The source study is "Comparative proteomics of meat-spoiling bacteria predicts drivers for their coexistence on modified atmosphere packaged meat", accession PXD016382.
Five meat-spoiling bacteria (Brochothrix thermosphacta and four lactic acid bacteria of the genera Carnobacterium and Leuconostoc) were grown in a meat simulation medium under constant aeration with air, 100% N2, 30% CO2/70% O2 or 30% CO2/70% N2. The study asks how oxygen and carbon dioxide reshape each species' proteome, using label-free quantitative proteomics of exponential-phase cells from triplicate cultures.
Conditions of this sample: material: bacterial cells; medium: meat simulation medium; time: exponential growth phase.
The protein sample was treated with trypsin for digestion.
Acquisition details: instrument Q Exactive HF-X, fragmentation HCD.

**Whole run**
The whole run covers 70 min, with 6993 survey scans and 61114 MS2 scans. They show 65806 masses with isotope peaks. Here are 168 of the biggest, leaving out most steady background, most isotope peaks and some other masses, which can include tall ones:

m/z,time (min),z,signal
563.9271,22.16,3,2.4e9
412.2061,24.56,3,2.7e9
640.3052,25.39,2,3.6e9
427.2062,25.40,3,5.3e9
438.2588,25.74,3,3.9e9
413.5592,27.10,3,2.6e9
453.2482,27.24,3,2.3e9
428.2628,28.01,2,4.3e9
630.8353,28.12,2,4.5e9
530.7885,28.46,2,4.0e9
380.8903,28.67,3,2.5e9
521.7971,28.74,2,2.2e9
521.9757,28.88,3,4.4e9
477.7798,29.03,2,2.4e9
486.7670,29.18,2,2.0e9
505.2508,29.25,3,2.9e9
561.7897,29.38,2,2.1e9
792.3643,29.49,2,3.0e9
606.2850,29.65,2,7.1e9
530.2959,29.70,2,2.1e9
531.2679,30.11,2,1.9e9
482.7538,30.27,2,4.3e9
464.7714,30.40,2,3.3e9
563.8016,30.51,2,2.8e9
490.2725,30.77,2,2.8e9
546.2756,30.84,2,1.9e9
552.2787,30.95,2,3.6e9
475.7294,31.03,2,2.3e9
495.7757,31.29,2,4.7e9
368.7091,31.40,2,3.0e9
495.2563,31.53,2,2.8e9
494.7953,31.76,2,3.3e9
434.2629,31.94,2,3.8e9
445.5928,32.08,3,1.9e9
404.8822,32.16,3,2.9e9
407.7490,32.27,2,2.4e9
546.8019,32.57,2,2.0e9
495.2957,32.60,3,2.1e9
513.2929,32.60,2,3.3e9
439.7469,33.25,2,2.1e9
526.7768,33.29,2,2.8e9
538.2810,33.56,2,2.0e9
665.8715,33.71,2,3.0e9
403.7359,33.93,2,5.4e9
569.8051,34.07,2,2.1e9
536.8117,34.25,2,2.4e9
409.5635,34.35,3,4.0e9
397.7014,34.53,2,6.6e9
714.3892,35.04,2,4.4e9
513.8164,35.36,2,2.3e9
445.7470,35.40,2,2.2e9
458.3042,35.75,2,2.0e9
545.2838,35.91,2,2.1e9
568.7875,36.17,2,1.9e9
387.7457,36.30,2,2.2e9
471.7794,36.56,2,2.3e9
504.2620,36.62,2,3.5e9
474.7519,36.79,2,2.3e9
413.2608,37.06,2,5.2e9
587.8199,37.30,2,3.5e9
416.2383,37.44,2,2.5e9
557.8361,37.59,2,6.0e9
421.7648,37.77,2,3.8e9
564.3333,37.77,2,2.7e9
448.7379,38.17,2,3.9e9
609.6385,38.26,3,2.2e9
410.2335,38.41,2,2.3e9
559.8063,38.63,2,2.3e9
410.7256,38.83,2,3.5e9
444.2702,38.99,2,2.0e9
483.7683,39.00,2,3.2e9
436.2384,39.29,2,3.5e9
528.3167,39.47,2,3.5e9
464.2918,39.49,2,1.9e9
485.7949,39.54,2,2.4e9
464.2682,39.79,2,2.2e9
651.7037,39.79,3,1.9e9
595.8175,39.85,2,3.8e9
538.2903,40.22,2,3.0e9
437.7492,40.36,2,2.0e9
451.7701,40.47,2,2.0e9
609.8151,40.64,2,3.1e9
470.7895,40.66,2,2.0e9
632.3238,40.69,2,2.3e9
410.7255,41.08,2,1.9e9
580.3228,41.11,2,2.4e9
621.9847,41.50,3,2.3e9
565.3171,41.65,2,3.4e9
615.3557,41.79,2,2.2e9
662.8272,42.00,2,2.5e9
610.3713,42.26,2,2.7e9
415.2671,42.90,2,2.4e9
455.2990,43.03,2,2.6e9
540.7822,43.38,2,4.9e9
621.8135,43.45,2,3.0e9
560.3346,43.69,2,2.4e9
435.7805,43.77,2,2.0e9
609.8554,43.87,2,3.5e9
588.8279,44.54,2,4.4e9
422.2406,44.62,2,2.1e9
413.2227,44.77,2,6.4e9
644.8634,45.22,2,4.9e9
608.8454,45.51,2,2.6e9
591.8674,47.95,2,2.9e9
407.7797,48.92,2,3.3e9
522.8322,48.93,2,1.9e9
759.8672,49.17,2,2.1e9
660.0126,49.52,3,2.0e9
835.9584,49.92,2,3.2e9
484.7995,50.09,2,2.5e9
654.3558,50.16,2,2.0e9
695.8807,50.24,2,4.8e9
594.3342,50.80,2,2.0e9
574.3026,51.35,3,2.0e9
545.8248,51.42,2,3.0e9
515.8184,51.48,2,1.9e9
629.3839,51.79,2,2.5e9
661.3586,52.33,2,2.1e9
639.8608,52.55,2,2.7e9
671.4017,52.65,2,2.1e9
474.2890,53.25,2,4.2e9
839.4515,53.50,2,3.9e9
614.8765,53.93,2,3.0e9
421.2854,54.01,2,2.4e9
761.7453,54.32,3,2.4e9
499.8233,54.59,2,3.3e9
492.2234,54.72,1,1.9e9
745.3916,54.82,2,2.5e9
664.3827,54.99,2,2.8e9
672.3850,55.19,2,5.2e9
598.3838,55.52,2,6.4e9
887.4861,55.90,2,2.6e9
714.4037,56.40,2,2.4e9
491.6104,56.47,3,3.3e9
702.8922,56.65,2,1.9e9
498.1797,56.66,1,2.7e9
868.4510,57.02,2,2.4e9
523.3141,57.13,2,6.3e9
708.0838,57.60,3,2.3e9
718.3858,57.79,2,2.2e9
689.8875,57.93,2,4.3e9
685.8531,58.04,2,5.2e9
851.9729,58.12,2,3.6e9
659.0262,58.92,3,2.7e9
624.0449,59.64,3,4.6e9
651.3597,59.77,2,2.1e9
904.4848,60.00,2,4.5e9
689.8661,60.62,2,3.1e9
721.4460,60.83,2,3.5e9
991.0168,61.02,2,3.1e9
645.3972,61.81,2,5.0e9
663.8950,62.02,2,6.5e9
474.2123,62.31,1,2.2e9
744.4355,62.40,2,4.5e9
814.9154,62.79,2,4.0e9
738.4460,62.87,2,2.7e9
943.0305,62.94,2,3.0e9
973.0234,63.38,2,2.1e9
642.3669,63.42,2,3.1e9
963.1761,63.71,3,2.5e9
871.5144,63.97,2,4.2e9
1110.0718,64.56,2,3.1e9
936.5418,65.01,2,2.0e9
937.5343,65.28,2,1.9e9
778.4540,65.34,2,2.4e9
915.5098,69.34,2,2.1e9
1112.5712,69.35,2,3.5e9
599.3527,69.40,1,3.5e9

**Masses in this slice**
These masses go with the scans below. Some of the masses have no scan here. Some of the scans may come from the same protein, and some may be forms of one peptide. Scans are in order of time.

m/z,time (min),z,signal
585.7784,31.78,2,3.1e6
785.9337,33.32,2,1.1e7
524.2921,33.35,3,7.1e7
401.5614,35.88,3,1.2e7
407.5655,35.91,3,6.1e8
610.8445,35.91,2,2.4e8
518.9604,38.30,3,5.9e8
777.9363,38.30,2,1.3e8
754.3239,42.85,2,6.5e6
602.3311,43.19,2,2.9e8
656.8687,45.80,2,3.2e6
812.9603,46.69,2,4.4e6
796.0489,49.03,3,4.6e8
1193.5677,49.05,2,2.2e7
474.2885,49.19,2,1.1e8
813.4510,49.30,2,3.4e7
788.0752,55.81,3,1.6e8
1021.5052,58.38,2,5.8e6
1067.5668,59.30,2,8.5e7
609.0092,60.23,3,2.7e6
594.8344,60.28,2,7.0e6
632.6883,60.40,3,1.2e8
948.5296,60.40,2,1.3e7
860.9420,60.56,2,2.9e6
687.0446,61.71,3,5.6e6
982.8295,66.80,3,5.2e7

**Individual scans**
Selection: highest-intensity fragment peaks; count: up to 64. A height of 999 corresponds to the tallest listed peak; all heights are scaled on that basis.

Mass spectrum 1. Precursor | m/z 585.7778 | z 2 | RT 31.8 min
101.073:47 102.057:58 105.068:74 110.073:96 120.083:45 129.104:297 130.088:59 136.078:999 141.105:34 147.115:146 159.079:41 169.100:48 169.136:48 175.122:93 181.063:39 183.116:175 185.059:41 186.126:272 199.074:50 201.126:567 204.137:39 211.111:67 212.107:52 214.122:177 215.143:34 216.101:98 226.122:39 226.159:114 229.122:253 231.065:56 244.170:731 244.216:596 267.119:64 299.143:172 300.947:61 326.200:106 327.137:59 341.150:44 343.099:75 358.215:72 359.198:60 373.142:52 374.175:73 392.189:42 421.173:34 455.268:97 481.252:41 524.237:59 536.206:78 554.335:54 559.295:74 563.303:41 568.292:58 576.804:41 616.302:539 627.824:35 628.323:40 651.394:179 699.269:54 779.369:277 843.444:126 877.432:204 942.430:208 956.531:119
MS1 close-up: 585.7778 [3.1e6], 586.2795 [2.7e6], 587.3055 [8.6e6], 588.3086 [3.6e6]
Fragment annotation:
a1+ 102.057
y1-H2O+ 129.104
y1-NH3+ 130.088
imm. Y 136.078
y1+ 147.115
a2+ 201.126
b2-H2O+ 211.111
y2-H2O+ 226.159
b2+ 229.122
y2+ 244.170
internal YY-CO 299.143
internal YY 327.137
y3+ 359.198
internal GAED 373.142
b3-H2O+ 374.175
b3+ 392.189
y6+ 616.302
y7+ 779.369
y8+ 942.430
Top hit: EVYYGAEDPK
Match confidence: 99%
Protein: tRNA-specific adenosine deaminase (tadA, A0A5E9H613)

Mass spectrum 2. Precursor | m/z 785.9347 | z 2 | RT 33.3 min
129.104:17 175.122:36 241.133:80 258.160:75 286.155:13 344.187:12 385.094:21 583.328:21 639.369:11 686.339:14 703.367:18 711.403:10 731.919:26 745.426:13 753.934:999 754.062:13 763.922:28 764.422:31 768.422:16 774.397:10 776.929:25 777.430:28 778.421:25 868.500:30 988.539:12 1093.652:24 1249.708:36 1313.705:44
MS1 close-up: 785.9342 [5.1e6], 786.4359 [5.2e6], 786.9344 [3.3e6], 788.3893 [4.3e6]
Fragment annotation:
y1+ 175.122
b2-NH3+ 241.133
b2+ 258.160
y2-NH3+ 286.155
internal ETL 344.187
b5+ 583.328
y6-CH4SO+ 639.369
y6-NH3+ 686.339
y6+ 703.367
prec-CH4SO++ 753.934
y7+ 774.397
prec-H2O++ 776.929
prec-H2O++ M+1 777.430
b8+ 868.500
y9+ 988.539
y12-CH4SO+ 1249.708
y12+ 1313.705
Top hit: TRPVETLAPGVM(+15.99)QR
Match confidence: 90%
Protein: ATP synthase subunit alpha (atpA, A0A2R7ZYM2)

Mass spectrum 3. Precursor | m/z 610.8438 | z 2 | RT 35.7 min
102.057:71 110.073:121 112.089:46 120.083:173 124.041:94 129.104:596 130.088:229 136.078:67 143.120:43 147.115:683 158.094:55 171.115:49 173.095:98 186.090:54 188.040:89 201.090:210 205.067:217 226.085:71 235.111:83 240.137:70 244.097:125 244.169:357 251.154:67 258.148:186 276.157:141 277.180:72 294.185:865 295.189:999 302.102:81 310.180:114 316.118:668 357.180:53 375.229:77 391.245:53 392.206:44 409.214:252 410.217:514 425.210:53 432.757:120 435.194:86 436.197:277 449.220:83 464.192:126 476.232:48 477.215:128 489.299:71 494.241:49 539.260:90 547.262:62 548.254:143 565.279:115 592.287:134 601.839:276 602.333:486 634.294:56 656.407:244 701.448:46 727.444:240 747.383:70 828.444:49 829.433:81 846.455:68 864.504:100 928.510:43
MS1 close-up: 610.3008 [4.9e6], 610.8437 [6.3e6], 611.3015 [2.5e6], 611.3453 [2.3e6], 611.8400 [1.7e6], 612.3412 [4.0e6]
Fragment annotation:
imm. E 102.057
imm. H 110.073
y1-H2O+ 129.104
y1-NH3+ 130.088
y1+ 147.115
b2-H2O+ 226.085
b2+ 244.097
y2-H2O+ 258.148
y2+ 276.157
b3+ 357.180
y3+ 375.229
y8++ 432.757
b4-H2O+ 476.232
b4-NH3+ 477.215
y9++ 489.299
b4+ 494.241
b5-H2O+ 547.262
b5-NH3+ 548.254
b5+ 565.279
prec-H2O++ 601.839
prec-NH3++ 602.333
y6+ 656.407
y7+ 727.444
b8-H2O+ 828.444
b8-NH3+ 829.433
b8+ 846.455
y8+ 864.504
b9-NH3+ 928.510
Top hit: QDLHAPLAVEK
Match confidence: 99%
Protein: ATP synthase subunit alpha (atpA, A0A2R7ZYM2)

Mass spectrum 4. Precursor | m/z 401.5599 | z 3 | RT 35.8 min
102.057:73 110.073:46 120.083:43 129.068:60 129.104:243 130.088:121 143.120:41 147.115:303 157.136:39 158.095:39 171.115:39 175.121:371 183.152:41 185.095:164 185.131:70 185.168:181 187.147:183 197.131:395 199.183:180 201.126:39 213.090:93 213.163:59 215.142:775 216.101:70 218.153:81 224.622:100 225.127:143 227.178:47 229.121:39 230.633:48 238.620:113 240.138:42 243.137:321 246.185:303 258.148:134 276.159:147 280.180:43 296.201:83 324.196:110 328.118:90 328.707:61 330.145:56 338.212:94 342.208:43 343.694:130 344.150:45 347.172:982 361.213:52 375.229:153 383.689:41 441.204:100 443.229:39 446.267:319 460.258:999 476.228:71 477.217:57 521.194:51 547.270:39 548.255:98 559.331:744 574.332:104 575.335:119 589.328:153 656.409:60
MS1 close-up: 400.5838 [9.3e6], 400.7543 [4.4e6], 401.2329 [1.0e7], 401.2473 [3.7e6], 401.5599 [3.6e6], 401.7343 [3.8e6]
Against scan 3, the neutral mass is about 18.02 Da lighter. Recurring here: that scan's y1+, y2+, y3+ and y6+. Moved by the same mass: that scan's b4+ to 476.228, b5+ to 547.270.
Fragment annotation:
imm. E 102.057
imm. H 110.073
y1-H2O+ 129.104
y1-NH3+ 130.088
y1+ 147.115
b4++ 238.620
y2-H2O+ 258.148
y2+ 276.159
y5++ 280.180
y6++ 328.707
y3+ 375.229
y4+ 446.267
b4+ 476.228
b5+ 547.270
y6+ 656.409
Top hit: QD(-18.01)LHAPLAVEK
Match confidence: 80%
Protein: ATP synthase subunit alpha (atpA, A0A2R7ZYM2), if the peptide is right

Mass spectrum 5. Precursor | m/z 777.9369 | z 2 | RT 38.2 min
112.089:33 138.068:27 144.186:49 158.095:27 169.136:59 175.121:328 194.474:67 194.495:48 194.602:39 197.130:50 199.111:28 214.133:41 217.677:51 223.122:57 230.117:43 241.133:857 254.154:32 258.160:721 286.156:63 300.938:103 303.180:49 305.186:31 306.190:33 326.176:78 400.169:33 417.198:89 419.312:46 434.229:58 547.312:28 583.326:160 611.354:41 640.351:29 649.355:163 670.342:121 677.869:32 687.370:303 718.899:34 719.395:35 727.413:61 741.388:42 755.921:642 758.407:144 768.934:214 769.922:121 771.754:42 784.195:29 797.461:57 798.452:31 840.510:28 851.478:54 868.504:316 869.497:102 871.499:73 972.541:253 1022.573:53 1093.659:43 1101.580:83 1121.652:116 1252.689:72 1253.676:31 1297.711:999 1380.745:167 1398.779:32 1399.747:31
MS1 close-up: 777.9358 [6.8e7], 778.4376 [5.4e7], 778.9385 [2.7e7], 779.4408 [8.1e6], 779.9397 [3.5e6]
Compared with scan 2, this peptide measures about 16.00 Da lighter. The peaks in common include that scan's b2+, b5+, b8+ and y1+. Moved by the same mass: scan 2's y6+ to 687.370, y7+ to 758.407, y9+ to 972.541, y12+ to 1297.711.
Fragment annotation:
imm. R-NH3 112.089
y1-NH3+ 158.095
internal PV-CO 169.136
y1+ 175.121
internal PV 197.130
b2-NH3+ 241.133
internal PGV 254.154
b2+ 258.160
y2-NH3+ 286.156
y2+ 303.180
internal PVE 326.176
y3-NH3+ 417.198
y3+ 434.229
b5+ 583.326
y12-H2O++ 640.351
y12++ 649.355
y6-NH3+ 670.342
y6+ 687.370
y13-NH3++ 718.899
y13-NH3++ M+1 719.395
y13++ 727.413
y7-NH3+ 741.388
y7+ 758.407
prec-H2O++ 768.934
b7+ 797.461
b8-NH3+ 851.478
b8+ 868.504
y8+ 871.499
y9+ 972.541
b10+ 1022.573
y10+ 1101.580
b11+ 1121.652
b12+ 1252.689
y12+ 1297.711
b13+ 1380.745
Top hit: TRPVETLAPGVMQR
Match confidence: 99%
Protein: ATP synthase subunit alpha (atpA, A0A2R7ZYM2)

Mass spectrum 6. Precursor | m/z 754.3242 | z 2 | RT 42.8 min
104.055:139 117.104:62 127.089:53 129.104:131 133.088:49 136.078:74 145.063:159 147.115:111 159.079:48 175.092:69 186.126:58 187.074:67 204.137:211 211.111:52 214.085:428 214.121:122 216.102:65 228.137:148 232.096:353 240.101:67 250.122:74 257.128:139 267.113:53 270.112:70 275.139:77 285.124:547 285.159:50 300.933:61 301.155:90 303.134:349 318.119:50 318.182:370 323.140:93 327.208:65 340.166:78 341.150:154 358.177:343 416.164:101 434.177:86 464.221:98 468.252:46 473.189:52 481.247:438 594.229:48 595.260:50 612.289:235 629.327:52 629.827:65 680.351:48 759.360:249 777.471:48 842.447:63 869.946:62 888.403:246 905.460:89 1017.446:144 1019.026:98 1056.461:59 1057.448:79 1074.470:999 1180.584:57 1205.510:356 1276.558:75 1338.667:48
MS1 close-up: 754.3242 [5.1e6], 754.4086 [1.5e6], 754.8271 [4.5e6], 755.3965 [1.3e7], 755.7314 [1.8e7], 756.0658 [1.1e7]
Fragment annotation:
imm. M 104.055
y1-H2O+ 129.104
imm. Y 136.078
b2+ 145.063
y1+ 147.115
internal SA 159.079
y2-H2O+ 186.126
internal GE 187.074
y2+ 204.137
b3-H2O+ 214.085
internal GSA 216.102
b3+ 232.096
a4+ 275.139
b4-H2O+ 285.124
y3-NH3+ 301.155
b4+ 303.134
internal MGE 318.119
y3+ 318.182
b5-H2O+ 416.164
b5+ 434.177
y4-NH3+ 464.221
b6-H2O+ 473.189
y4+ 481.247
y5-NH3+ 595.260
y5+ 612.289
y6+ 759.360
y7+ 888.403
y8+ 1017.446
y9-H2O+ 1056.461
y9-NH3+ 1057.448
y9+ 1074.470
y10+ 1205.510
y11+ 1276.558
Top hit: SGSAMGEEFMYNGK
Match confidence: 99%
Protein: ATP synthase subunit alpha (atpA, A0A2R7ZYM2)

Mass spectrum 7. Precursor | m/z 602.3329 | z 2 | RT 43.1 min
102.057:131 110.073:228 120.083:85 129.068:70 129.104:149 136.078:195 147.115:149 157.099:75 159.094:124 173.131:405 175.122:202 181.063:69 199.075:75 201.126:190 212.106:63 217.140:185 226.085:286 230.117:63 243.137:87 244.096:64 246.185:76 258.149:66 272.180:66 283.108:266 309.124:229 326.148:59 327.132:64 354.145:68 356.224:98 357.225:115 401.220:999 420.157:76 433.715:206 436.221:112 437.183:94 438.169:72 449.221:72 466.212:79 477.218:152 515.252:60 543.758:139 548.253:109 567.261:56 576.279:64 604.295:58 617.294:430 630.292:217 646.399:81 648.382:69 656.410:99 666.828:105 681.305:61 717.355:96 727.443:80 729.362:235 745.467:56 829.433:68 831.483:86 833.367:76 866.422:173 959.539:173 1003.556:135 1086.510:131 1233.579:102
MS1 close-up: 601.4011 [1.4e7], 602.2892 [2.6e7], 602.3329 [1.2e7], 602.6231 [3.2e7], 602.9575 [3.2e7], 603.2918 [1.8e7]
Against scan 3, this peptide measures about 17.02 Da lighter. The peaks in common include that scan's y1+, y6+ and y7+. Moved by the same mass: scan 3's b4+ to 477.218, b5+ to 548.253, b8+ to 829.433.
Fragment annotation:
imm. E 102.057
imm. H 110.073
y1-H2O+ 129.104
y1+ 147.115
a2+ 199.075
y2-H2O+ 258.149
a4+ 449.221
b4+ 477.218
b5+ 548.253
y6+ 656.410
y7+ 727.443
b8+ 829.433
Top hit: (-17.03)-QDLHAPLAVEK
Match confidence: 90%
Protein: ATP synthase subunit alpha (atpA, A0A2R7ZYM2)
Another precursor seems to contribute: ENGATVFGYHVNDPER (3+), giving y1+ 175.122, b2+ 244.096, y3+ 401.220, y5+ 630.292, y6+ 729.362, y7+ 866.422, y9+ 1086.510, y10+ 1233.579

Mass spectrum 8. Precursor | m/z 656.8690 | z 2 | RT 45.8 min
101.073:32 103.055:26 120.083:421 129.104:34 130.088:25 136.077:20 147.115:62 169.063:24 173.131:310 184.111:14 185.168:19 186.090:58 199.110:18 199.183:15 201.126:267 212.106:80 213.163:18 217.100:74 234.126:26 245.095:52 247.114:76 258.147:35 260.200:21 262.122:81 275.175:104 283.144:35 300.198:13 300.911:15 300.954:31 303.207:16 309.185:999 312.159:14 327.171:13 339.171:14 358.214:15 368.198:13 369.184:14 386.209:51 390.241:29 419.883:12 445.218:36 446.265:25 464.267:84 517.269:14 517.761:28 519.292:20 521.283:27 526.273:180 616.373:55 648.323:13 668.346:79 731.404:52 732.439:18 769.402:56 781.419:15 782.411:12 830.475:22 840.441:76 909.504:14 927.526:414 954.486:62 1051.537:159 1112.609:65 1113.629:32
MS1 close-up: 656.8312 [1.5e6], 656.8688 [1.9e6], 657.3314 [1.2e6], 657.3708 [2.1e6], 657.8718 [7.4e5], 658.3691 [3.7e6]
Fragment annotation:
imm. Q 101.073
y1-H2O+ 129.104
y1-NH3+ 130.088
y1+ 147.115
a2+ 173.131
b2+ 201.126
b3+ 258.147
y2+ 260.200
internal GQP 283.144
internal PVD 312.159
a4+ 358.214
b4-H2O+ 368.198
b4-NH3+ 369.184
b4+ 386.209
y4+ 446.265
y9++ 464.267
y10-H2O++ 519.292
y6+ 616.373
y7+ 731.404
y8+ 830.475
y9+ 927.526
y11+ 1112.609
Top hit: SLGQPVDGLGEIK
Match confidence: 99%
Protein: ATP synthase subunit alpha (atpA, A0A2R7ZYM2)

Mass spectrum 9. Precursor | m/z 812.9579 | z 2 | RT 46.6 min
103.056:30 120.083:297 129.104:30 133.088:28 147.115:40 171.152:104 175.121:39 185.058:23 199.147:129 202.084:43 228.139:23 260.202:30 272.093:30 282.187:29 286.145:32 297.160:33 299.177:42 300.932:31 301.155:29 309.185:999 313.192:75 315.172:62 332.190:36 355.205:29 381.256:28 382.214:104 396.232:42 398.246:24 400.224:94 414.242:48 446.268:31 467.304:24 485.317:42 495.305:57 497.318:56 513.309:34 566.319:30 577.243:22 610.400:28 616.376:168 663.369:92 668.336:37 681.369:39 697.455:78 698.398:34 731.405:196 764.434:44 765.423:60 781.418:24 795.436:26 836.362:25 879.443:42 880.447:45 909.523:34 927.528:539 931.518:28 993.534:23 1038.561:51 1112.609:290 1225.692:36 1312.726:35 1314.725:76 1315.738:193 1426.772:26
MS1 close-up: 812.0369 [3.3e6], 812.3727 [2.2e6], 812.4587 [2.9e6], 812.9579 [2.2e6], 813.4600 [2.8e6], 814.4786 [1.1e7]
Against scan 8, the neutral mass is about 312.18 Da heavier. The peaks in common include scan 8's y1+, y2+, y4+, y6+, y7+, y9+ and y11+. Shifted by that mass: scan 8's b2+ to 513.309 (b5+ here), b4+ to 698.398 (b7+ here).
Fragment annotation:
y1-H2O+ 129.104
y1+ 147.115
a2+ 171.152
b2+ 199.147
internal GLG 228.139
y2+ 260.202
internal DGL 286.145
internal NSL-H2O 297.160
internal LGQ 299.177
internal VNS 301.155
b3+ 313.192
internal NSL 315.172
b4-H2O+ 382.214
internal LGQP 396.232
b4+ 400.224
internal VNSL 414.242
y4+ 446.268
a5+ 485.317
b5-H2O+ 495.305
b5+ 513.309
y6+ 616.376
b7-NH3+ 681.369
b7+ 698.398
y7+ 731.405
b8+ 795.436
y9-H2O+ 909.523
y9+ 927.528
y10-NH3+ 1038.561
y11+ 1112.609
y12+ 1225.692
y13+ 1312.726
y14+ 1426.772
Top hit: VVNSLGQPVDGLGEIK
Match confidence: 99%
Protein: ATP synthase subunit alpha (atpA, A0A2R7ZYM2)

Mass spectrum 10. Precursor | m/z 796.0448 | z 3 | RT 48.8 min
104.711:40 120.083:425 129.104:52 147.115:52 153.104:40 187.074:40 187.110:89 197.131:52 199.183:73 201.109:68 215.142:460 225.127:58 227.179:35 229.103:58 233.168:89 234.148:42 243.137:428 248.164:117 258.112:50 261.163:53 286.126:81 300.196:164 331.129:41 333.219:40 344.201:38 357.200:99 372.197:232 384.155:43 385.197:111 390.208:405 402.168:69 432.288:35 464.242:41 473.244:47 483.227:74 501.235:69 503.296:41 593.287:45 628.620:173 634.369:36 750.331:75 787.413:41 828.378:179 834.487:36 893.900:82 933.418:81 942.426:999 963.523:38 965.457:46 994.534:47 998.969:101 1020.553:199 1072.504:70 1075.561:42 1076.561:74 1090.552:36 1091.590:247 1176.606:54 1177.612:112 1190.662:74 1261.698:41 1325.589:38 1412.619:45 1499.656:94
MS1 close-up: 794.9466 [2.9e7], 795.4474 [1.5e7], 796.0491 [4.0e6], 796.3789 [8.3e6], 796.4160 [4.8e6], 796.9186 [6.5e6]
Fragment annotation:
imm. F 120.083
y1-H2O+ 129.104
y1+ 147.115
internal AD 187.074
a2+ 215.142
b2-H2O+ 225.127
internal IF-CO 233.168
b2+ 243.137
y2+ 248.164
internal IF 261.163
b3-H2O+ 372.197
b3+ 390.208
y4+ 464.242
y8++ 483.227
b4+ 503.296
y5+ 593.287
y17++ 893.900
y18-H2O++ 933.418
y18++ 942.426
y8+ 965.457
y19++ 998.969
y20++ 1072.504
y12+ 1325.589
y13+ 1412.619
Top hit: EIFLPM(+15.99)GVASSSADEKDESETK
Match confidence: 90%
Protein: ATP synthase subunit alpha (atpA, A0A2R7ZYM2)
Another precursor seems to contribute: GSGEAVAGETVAMVVSK (2+), giving y2+ 234.148, b4+ 331.129, y3+ 333.219, b5+ 402.168, y4+ 432.288, b6+ 501.235, y6+ 634.369, y8+ 834.487, y10+ 1020.553, y11+ 1091.590, y12+ 1190.662, y13+ 1261.698

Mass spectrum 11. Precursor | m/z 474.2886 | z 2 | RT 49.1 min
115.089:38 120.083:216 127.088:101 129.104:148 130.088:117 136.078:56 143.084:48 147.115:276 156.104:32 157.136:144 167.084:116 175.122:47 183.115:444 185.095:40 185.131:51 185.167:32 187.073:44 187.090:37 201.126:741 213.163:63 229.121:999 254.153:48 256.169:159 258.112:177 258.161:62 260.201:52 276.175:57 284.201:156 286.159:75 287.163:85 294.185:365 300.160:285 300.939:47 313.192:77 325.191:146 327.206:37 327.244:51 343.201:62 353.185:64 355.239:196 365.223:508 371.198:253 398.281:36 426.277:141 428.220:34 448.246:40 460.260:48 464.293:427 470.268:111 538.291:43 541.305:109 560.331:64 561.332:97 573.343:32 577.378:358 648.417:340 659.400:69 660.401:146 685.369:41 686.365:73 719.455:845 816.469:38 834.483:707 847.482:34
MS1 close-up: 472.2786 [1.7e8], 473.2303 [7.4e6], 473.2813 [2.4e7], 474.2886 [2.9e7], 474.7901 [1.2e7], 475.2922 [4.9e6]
Fragment annotation:
internal AA-CO 115.089
imm. F 120.083
y1-H2O+ 129.104
y1-NH3+ 130.088
internal AA 143.084
y1+ 147.115
internal AI-CO 157.136
internal AI 185.131
internal IV-CO 185.167
internal DA 187.073
a2+ 201.126
internal IV 213.163
b2+ 229.121
internal AAI 256.169
internal DAA 258.112
y2-H2O+ 276.175
internal AIV 284.201
y2+ 294.185
b3+ 300.160
a4+ 343.201
b4-H2O+ 353.185
internal AAIV 355.239
y3+ 365.223
b4+ 371.198
y4+ 464.293
y5+ 577.378
y6+ 648.417
y7+ 719.455
y8-H2O+ 816.469
y8+ 834.483
Top hit: LDAAIVAFK
Match confidence: 99%
Protein: ATP synthase subunit alpha (atpA, A0A2R7ZYM2)

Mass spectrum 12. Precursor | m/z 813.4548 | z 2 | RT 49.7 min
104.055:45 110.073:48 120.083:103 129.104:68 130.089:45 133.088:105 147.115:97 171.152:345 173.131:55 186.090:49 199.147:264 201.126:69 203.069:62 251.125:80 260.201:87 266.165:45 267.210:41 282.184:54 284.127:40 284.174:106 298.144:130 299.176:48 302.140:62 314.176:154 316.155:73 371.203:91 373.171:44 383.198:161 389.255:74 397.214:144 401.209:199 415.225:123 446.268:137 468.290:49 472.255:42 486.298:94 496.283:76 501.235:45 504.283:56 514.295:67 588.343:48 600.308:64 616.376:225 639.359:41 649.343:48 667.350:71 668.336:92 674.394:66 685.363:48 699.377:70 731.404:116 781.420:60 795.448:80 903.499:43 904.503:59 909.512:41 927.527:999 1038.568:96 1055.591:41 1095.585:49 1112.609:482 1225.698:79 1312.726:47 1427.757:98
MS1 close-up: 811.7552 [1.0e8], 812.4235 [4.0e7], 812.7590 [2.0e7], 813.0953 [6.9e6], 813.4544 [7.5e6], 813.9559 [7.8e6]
Compared with scan 9, the neutral mass is about 0.99 Da heavier. Shared peaks include that scan's y2+, y4+, y6+, y7+, y9+, y11+, y12+ and y13+. Moved by the same mass: that scan's b4+ to 401.209, b5+ to 514.295, b7+ to 699.377, y14+ to 1427.757.
Fragment annotation:
y1-H2O+ 129.104
y1-NH3+ 130.089
y1+ 147.115
a2+ 171.152
internal SL-CO 173.131
internal GQ 186.090
b2+ 199.147
internal SL 201.126
internal N(+0.98)S 203.069
y2+ 260.201
internal VN(+0.98)S-H2O 284.127
internal N(+0.98)SL-H2O 298.144
internal LGQ 299.176
internal VN(+0.98)S 302.140
b3+ 314.176
internal N(+0.98)SL 316.155
b4-H2O+ 383.198
b4+ 401.209
internal VN(+0.98)SL 415.225
y4+ 446.268
a5+ 486.298
b5-H2O+ 496.283
b5+ 514.295
y6+ 616.376
b7+ 699.377
y7+ 731.404
y9-H2O+ 909.512
y9+ 927.527
y10-NH3+ 1038.568
y10+ 1055.591
y11-NH3+ 1095.585
y11+ 1112.609
y12+ 1225.698
y13+ 1312.726
y14+ 1427.757
Top hit: VVN(+0.98)SLGQPVDGLGEIK
Match confidence: 99%
Protein: ATP synthase subunit alpha (atpA, A0A2R7ZYM2)

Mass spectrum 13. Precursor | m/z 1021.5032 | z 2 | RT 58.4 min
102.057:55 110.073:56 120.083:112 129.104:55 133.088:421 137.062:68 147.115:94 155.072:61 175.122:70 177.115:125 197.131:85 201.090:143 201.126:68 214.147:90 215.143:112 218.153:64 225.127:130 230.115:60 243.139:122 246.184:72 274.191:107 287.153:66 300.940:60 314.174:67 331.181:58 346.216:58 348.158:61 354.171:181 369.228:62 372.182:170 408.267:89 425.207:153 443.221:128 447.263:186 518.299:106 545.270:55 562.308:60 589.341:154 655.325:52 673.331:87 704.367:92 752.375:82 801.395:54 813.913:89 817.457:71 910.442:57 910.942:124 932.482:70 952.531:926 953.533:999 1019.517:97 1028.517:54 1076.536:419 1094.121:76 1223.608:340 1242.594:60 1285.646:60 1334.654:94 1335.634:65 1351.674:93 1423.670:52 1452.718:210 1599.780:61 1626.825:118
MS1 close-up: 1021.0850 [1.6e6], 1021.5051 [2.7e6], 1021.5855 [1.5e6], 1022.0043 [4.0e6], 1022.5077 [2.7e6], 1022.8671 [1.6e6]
Fragment annotation:
a1+ 102.057
imm. F 120.083
y1-H2O+ 129.104
y1+ 147.115
internal EA 201.090
y2-NH3+ 201.126
a2+ 215.143
y2+ 218.153
b2-H2O+ 225.127
internal TQ 230.115
b2+ 243.139
internal LEA 314.174
y3+ 346.216
internal EAF 348.158
b3-H2O+ 354.171
b3+ 372.182
b4-H2O+ 425.207
b4+ 443.221
y4+ 447.263
y5+ 518.299
y6+ 589.341
b6-H2O+ 673.331
y7+ 704.367
b7-H2O+ 801.395
y8+ 817.457
y9+ 932.482
y10+ 1019.517
y11+ 1076.536
y12+ 1223.608
y13-NH3+ 1334.654
y13+ 1351.674
y14+ 1452.718
y15+ 1599.780
Top hit: ELEAFTQFGSDLDAATQAK
Match confidence: 99%
Protein: ATP synthase subunit alpha (atpA, A0A2R7ZYM2)

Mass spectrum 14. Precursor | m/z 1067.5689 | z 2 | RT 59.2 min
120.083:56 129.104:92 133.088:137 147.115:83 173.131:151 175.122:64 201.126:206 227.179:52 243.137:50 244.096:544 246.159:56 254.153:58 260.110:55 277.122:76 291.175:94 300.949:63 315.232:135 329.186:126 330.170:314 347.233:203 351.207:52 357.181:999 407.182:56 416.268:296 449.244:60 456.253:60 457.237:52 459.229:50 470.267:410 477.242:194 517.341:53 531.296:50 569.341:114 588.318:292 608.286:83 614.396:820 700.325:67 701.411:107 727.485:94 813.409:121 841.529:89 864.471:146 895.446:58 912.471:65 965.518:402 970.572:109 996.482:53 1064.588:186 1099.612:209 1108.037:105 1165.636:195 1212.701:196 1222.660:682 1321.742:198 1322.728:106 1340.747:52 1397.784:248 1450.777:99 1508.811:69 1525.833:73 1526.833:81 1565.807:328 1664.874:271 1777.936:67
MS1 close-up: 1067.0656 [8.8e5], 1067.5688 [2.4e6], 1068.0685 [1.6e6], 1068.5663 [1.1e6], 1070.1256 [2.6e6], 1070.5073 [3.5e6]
Fragment annotation:
internal TV-CO 173.131
y1+ 175.122
internal TV 201.126
internal LI 227.179
internal EL 243.137
b2+ 244.096
y2+ 246.159
a3+ 329.186
b3+ 357.181
y4+ 416.268
internal IVDE 457.237
b4+ 470.267
y5+ 531.296
b5+ 569.341
y6+ 588.318
b7+ 813.409
y8+ 864.471
b8-NH3+ 895.446
b8+ 912.471
y9+ 965.518
y10+ 1064.588
y11+ 1165.636
y12+ 1222.660
y14+ 1450.777
y15+ 1565.807
y16+ 1664.874
Top hit: NELIVDEVGTVTYIGDGIAR
Match confidence: 99%
Protein: ATP synthase subunit alpha (atpA, A0A2R7ZYM2)

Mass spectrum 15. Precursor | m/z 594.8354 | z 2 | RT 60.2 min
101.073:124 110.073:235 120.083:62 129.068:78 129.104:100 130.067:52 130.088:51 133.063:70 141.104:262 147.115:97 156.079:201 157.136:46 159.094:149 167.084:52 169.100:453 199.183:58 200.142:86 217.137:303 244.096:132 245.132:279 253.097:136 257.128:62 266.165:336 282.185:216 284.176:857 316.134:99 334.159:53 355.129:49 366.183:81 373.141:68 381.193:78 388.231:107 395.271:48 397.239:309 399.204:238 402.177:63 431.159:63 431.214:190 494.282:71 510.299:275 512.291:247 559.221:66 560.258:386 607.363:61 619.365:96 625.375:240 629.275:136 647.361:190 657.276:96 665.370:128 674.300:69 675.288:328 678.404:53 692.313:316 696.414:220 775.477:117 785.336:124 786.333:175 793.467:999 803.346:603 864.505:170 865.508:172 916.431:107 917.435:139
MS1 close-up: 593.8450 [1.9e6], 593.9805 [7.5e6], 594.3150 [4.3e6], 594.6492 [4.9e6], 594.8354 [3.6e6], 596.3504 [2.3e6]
Fragment annotation: no ion series assigned
Top hit: unknown

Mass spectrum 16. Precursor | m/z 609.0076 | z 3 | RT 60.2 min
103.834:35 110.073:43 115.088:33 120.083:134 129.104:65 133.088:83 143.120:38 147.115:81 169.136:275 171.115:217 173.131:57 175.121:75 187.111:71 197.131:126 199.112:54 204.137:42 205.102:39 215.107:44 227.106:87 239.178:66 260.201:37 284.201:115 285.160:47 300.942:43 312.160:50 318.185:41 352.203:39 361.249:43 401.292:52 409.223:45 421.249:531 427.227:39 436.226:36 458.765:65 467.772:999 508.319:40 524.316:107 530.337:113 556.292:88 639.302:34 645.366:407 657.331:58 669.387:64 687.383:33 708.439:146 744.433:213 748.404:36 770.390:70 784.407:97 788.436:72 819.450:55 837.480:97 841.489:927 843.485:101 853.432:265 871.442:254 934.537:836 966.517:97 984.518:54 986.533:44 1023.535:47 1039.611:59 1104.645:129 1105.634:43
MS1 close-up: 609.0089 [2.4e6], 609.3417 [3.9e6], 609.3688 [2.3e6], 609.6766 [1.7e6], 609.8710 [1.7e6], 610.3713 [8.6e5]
Fragment annotation:
imm. H 110.073
imm. F 120.083
y1+ 175.121
internal VD-CO 187.111
b2-H2O+ 197.131
internal VD 215.107
internal PVD 312.160
internal GFL 318.185
b3+ 352.203
y3+ 401.292
b4+ 409.223
y7++ 421.249
b8++ 436.226
y4+ 530.337
b5+ 556.292
y5+ 645.366
b6+ 669.387
y6+ 744.433
b7+ 784.407
y7+ 841.489
b8-H2O+ 853.432
b8+ 871.442
b9-H2O+ 966.517
b9+ 984.518
Top hit: LTHGFLDSIPVDEILR
Match confidence: 99%
Protein: ATP synthase subunit alpha (atpA, A0A2R7ZYM2)

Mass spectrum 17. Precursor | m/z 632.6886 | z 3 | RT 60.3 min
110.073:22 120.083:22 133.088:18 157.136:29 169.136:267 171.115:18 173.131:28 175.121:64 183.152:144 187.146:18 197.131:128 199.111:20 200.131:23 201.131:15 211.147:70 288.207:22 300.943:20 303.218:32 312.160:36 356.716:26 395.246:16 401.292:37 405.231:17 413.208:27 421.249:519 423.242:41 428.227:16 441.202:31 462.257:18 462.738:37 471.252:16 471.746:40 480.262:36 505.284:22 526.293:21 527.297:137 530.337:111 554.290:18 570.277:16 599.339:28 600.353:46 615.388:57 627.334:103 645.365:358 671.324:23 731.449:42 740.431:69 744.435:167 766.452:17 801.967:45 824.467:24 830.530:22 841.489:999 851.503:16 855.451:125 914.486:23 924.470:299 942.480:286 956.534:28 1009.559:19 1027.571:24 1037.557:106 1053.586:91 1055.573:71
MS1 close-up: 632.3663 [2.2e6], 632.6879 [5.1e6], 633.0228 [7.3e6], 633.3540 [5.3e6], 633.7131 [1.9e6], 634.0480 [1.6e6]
Compared with scan 16, this peptide measures about 71.04 Da heavier. Shared peaks include scan 16's y1+, y3+, y4+, y5+, y6+, y7+ and y7++. Shifted by that mass: scan 16's b3+ to 423.242 (b4+ here), b4+ to 480.262 (b5+ here), b5+ to 627.334 (b6+ here), b7+ to 855.451 (b8+ here), b8+ to 942.480 (b9+ here).
Fragment annotation:
imm. H 110.073
imm. F 120.083
a2+ 157.136
internal PV-CO 169.136
y1+ 175.121
internal IP-CO 183.152
internal PV 197.131
internal IP 211.147
y2+ 288.207
internal PVD 312.160
a4+ 395.246
y3+ 401.292
b4-H2O+ 405.231
internal DSIP 413.208
y7++ 421.249
b4+ 423.242
b8++ 428.227
internal PVDE 441.202
b5-H2O+ 462.257
b9-H2O++ 462.738
internal DEIL 471.252
b9++ 471.746
b5+ 480.262
y4+ 530.337
internal PVDEI 554.290
a6+ 599.339
b6+ 627.334
y5+ 645.365
y6+ 744.435
y7-NH3+ 824.467
y7+ 841.489
b8+ 855.451
a9+ 914.486
b9-H2O+ 924.470
b9+ 942.480
a10+ 1027.571
b10-H2O+ 1037.557
b10+ 1055.573
Top hit: ALTHGFLDSIPVDEILR
Match confidence: 99%
Protein: ATP synthase subunit alpha (atpA, A0A2R7ZYM2)

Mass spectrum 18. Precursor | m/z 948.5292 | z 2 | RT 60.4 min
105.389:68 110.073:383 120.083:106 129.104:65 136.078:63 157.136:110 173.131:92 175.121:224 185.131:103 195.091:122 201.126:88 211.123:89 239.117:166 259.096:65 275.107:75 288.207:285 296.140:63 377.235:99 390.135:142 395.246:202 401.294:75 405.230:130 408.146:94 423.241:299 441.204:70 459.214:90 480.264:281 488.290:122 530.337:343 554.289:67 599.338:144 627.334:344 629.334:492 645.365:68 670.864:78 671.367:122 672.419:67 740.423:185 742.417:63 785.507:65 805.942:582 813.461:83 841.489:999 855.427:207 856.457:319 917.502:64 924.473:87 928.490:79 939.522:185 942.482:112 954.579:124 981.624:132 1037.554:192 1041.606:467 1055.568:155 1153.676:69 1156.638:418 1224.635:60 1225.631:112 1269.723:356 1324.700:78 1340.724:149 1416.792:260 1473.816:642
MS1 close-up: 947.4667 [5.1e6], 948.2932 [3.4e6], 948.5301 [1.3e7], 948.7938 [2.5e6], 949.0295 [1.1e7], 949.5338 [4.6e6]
The same neutral mass as scan 17, in a different charge state and at about the same time. Recurring here: that scan's b9+, b10+, y1+, y2+, y3+, y4+, y5+ and y7+.
Fragment annotation:
imm. H 110.073
imm. F 120.083
a2+ 157.136
internal SI-CO 173.131
y1+ 175.121
b2+ 185.131
internal HG 195.091
internal SI 201.126
internal TH-CO 211.123
internal TH 239.117
y2+ 288.207
internal THG 296.140
a4+ 395.246
y3+ 401.294
b4-H2O+ 405.230
b4+ 423.241
internal PVDE 441.204
b5+ 480.264
y4+ 530.337
internal PVDEI 554.289
a6+ 599.338
b6+ 627.334
y5+ 645.365
b7+ 740.423
y14++ 805.942
y7+ 841.489
b9-H2O+ 924.473
prec-H2O++ 939.522
b9+ 942.482
y8+ 954.579
b10-H2O+ 1037.554
y9+ 1041.606
b10+ 1055.568
y10+ 1156.638
y11+ 1269.723
y12+ 1416.792
y13+ 1473.816
Top hit: ALTHGFLDSIPVDEILR
Match confidence: 99%
Protein: ATP synthase subunit alpha (atpA, A0A2R7ZYM2)

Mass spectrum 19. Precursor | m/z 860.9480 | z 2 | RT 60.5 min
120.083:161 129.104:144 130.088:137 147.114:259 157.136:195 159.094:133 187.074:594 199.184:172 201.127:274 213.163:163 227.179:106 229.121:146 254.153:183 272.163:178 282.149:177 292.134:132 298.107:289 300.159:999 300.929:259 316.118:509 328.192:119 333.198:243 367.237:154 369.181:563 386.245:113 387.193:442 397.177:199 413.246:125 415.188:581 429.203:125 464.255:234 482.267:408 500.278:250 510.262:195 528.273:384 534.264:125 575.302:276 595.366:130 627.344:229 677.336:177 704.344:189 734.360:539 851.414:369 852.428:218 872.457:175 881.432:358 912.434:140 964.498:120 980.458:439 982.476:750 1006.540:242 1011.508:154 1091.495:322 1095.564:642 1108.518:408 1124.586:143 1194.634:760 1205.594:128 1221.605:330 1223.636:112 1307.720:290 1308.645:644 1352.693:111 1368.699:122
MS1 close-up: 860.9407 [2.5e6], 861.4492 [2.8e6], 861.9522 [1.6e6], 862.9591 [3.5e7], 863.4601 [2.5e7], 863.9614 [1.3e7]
Fragment annotation:
imm. F 120.083
y1-H2O+ 129.104
y1-NH3+ 130.088
y1+ 147.114
imm. W 159.094
b2+ 187.074
a3+ 272.163
b3-H2O+ 282.149
b3+ 300.159
y2+ 333.198
b4+ 413.246
b5-H2O+ 482.267
b5+ 500.278
y4+ 575.302
y5+ 704.344
y6+ 851.414
prec-NH3++ 852.428
y7+ 980.458
y8-NH3+ 1091.495
y8+ 1108.518
y9+ 1221.605
y10+ 1308.645
Top hit: EGLLSLQEFENQWK
Match confidence: 90%
Protein: PadR family transcriptional regulator (CKN69_09660, A0A2R8A0N6)
Another precursor seems to contribute: EADVIVLTFGGNDLMK (2+), giving b3+ 316.118, b4+ 415.188, b5+ 528.273, b6+ 627.344, y6+ 677.336, y7+ 734.360, y8+ 881.432, y9+ 982.476, y10+ 1095.564, y11+ 1194.634, y12+ 1307.720

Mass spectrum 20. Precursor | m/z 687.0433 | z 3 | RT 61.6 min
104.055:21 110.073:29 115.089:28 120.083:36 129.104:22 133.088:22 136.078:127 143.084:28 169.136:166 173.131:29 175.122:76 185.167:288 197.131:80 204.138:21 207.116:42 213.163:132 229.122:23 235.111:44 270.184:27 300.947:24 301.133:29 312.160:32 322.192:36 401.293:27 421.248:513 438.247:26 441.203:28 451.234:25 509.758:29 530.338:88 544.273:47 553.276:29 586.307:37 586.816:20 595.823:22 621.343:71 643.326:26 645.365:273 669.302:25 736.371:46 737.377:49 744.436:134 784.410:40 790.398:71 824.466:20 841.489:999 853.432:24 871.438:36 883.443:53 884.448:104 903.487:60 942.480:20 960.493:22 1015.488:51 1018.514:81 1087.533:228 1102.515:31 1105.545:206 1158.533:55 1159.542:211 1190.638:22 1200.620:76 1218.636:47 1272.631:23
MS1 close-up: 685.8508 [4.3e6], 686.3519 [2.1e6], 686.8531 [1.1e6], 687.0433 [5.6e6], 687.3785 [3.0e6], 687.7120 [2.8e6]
Relative to scan 17, the neutral mass is about 163.06 Da heavier. Shared peaks include scan 17's y1+, y3+, y4+, y5+, y6+, y7+ and y7++. Moved by the same mass, divided by the ion's charge: that scan's b4+ to 586.307 (b5+ here), b5+ to 643.326 (b6+ here), b6+ to 790.398 (b7+ here), b8+ to 1018.514 (b9+ here), b8++ to 509.758 (b9++ here).
Fragment annotation:
imm. H 110.073
imm. F 120.083
imm. Y 136.078
internal PV-CO 169.136
y1+ 175.122
internal PV 197.131
a2+ 207.116
internal LD 229.122
b2+ 235.111
internal PVD 312.160
y3+ 401.293
y7++ 421.248
internal PVDE 441.203
b9++ 509.758
y4+ 530.338
b10-H2O++ 544.273
b10++ 553.276
b5+ 586.307
b6+ 643.326
y5+ 645.365
y6+ 744.436
b7+ 790.398
y7-NH3+ 824.466
y7+ 841.489
b8+ 903.487
b9+ 1018.514
b10-H2O+ 1087.533
b10+ 1105.545
a11+ 1190.638
b11-H2O+ 1200.620
b11+ 1218.636
Top hit: YALTHGFLDSIPVDEILR
Match confidence: 99%
Protein: ATP synthase subunit alpha (atpA, A0A2R7ZYM2)

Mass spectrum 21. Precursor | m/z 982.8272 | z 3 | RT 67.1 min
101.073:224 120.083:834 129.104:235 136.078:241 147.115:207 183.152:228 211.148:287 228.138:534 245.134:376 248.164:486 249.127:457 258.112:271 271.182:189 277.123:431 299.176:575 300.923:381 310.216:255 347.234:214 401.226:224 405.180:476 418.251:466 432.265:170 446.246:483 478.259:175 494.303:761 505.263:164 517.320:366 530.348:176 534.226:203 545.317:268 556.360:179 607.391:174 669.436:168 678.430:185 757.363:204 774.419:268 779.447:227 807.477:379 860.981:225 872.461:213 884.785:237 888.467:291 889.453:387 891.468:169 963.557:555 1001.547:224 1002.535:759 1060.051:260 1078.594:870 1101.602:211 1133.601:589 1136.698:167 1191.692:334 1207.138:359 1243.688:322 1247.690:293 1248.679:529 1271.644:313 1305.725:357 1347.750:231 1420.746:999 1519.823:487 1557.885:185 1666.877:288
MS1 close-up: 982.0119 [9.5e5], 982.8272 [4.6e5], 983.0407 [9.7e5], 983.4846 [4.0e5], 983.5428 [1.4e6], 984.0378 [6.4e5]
Fragment annotation:
imm. Q 101.073
imm. F 120.083
y1-H2O+ 129.104
y1+ 147.115
y2+ 248.164
a2+ 249.127
b2+ 277.123
b3+ 405.180
y4+ 478.259
b4+ 534.226
y15++ 872.461
y17++ 1002.535
y18++ 1060.051
y19++ 1133.601
y20++ 1207.138
y11+ 1243.688
y21++ 1271.644
Top hit: FEQEFFDFLDQEKPEILAEITETK
Match confidence: 90%
Protein: ATP synthase subunit alpha (atpA, A0A2R7ZYM2)
Another precursor seems to contribute: GGLAFVDNLDGVEAIFVTK (2+), giving b3+ 228.138, b4+ 299.176, y3+ 347.234, b5+ 446.246, y4+ 494.303, y9+ 963.557, y10+ 1078.594, y13+ 1420.746, y14+ 1519.823, y15+ 1666.877

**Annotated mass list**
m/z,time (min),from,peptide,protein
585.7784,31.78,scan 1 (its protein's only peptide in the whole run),EVYYGAEDPK,tadA (rests on one peptide)
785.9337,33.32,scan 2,TRPVETLAPGVM(+15.99)QR,atpA
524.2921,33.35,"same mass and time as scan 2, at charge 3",TRPVETLAPGVM(+15.99)QR,atpA
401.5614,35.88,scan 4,QD(-18.01)LHAPLAVEK (uncertain),"atpA, if the peptide is right"
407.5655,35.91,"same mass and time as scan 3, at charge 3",QDLHAPLAVEK,atpA
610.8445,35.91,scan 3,QDLHAPLAVEK,atpA
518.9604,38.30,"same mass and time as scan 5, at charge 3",TRPVETLAPGVMQR,atpA
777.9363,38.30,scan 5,TRPVETLAPGVMQR,atpA
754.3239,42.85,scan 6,SGSAMGEEFMYNGK,atpA
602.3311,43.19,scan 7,(-17.03)-QDLHAPLAVEK,atpA
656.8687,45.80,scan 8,SLGQPVDGLGEIK,atpA
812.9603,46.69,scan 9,VVNSLGQPVDGLGEIK,atpA
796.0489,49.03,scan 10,EIFLPM(+15.99)GVASSSADEKDESETK,atpA
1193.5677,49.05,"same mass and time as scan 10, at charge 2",EIFLPM(+15.99)GVASSSADEKDESETK,atpA
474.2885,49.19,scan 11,LDAAIVAFK,atpA
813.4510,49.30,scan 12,VVN(+0.98)SLGQPVDGLGEIK,atpA
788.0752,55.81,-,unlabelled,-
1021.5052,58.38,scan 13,ELEAFTQFGSDLDAATQAK,atpA
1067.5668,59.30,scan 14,NELIVDEVGTVTYIGDGIAR,atpA
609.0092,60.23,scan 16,LTHGFLDSIPVDEILR,atpA
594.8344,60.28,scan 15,unlabelled,-
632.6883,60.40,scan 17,ALTHGFLDSIPVDEILR,atpA
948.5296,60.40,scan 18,ALTHGFLDSIPVDEILR,atpA
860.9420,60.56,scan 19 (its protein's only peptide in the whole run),EGLLSLQEFENQWK,PadR family transcriptional regulator (A0A2R8A0N6) (rests on one peptide)
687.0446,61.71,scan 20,YALTHGFLDSIPVDEILR,atpA
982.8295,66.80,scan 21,FEQEFFDFLDQEKPEILAEITETK,atpA

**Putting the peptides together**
- Scans 2, 3, 5, 6, 7, 8, 9, 10, 11, 12, 13, 14, 16, 17, 18, 20 and 21: 13 peptides of ATP synthase subunit alpha (atpA, A0A2R7ZYM2). These scans cover residues 21-40, 107-122, 126-139, 241-254, 391-409, 422-432, 438-479 and 487-517 of its 517 residues. Scan 4 may belong here too.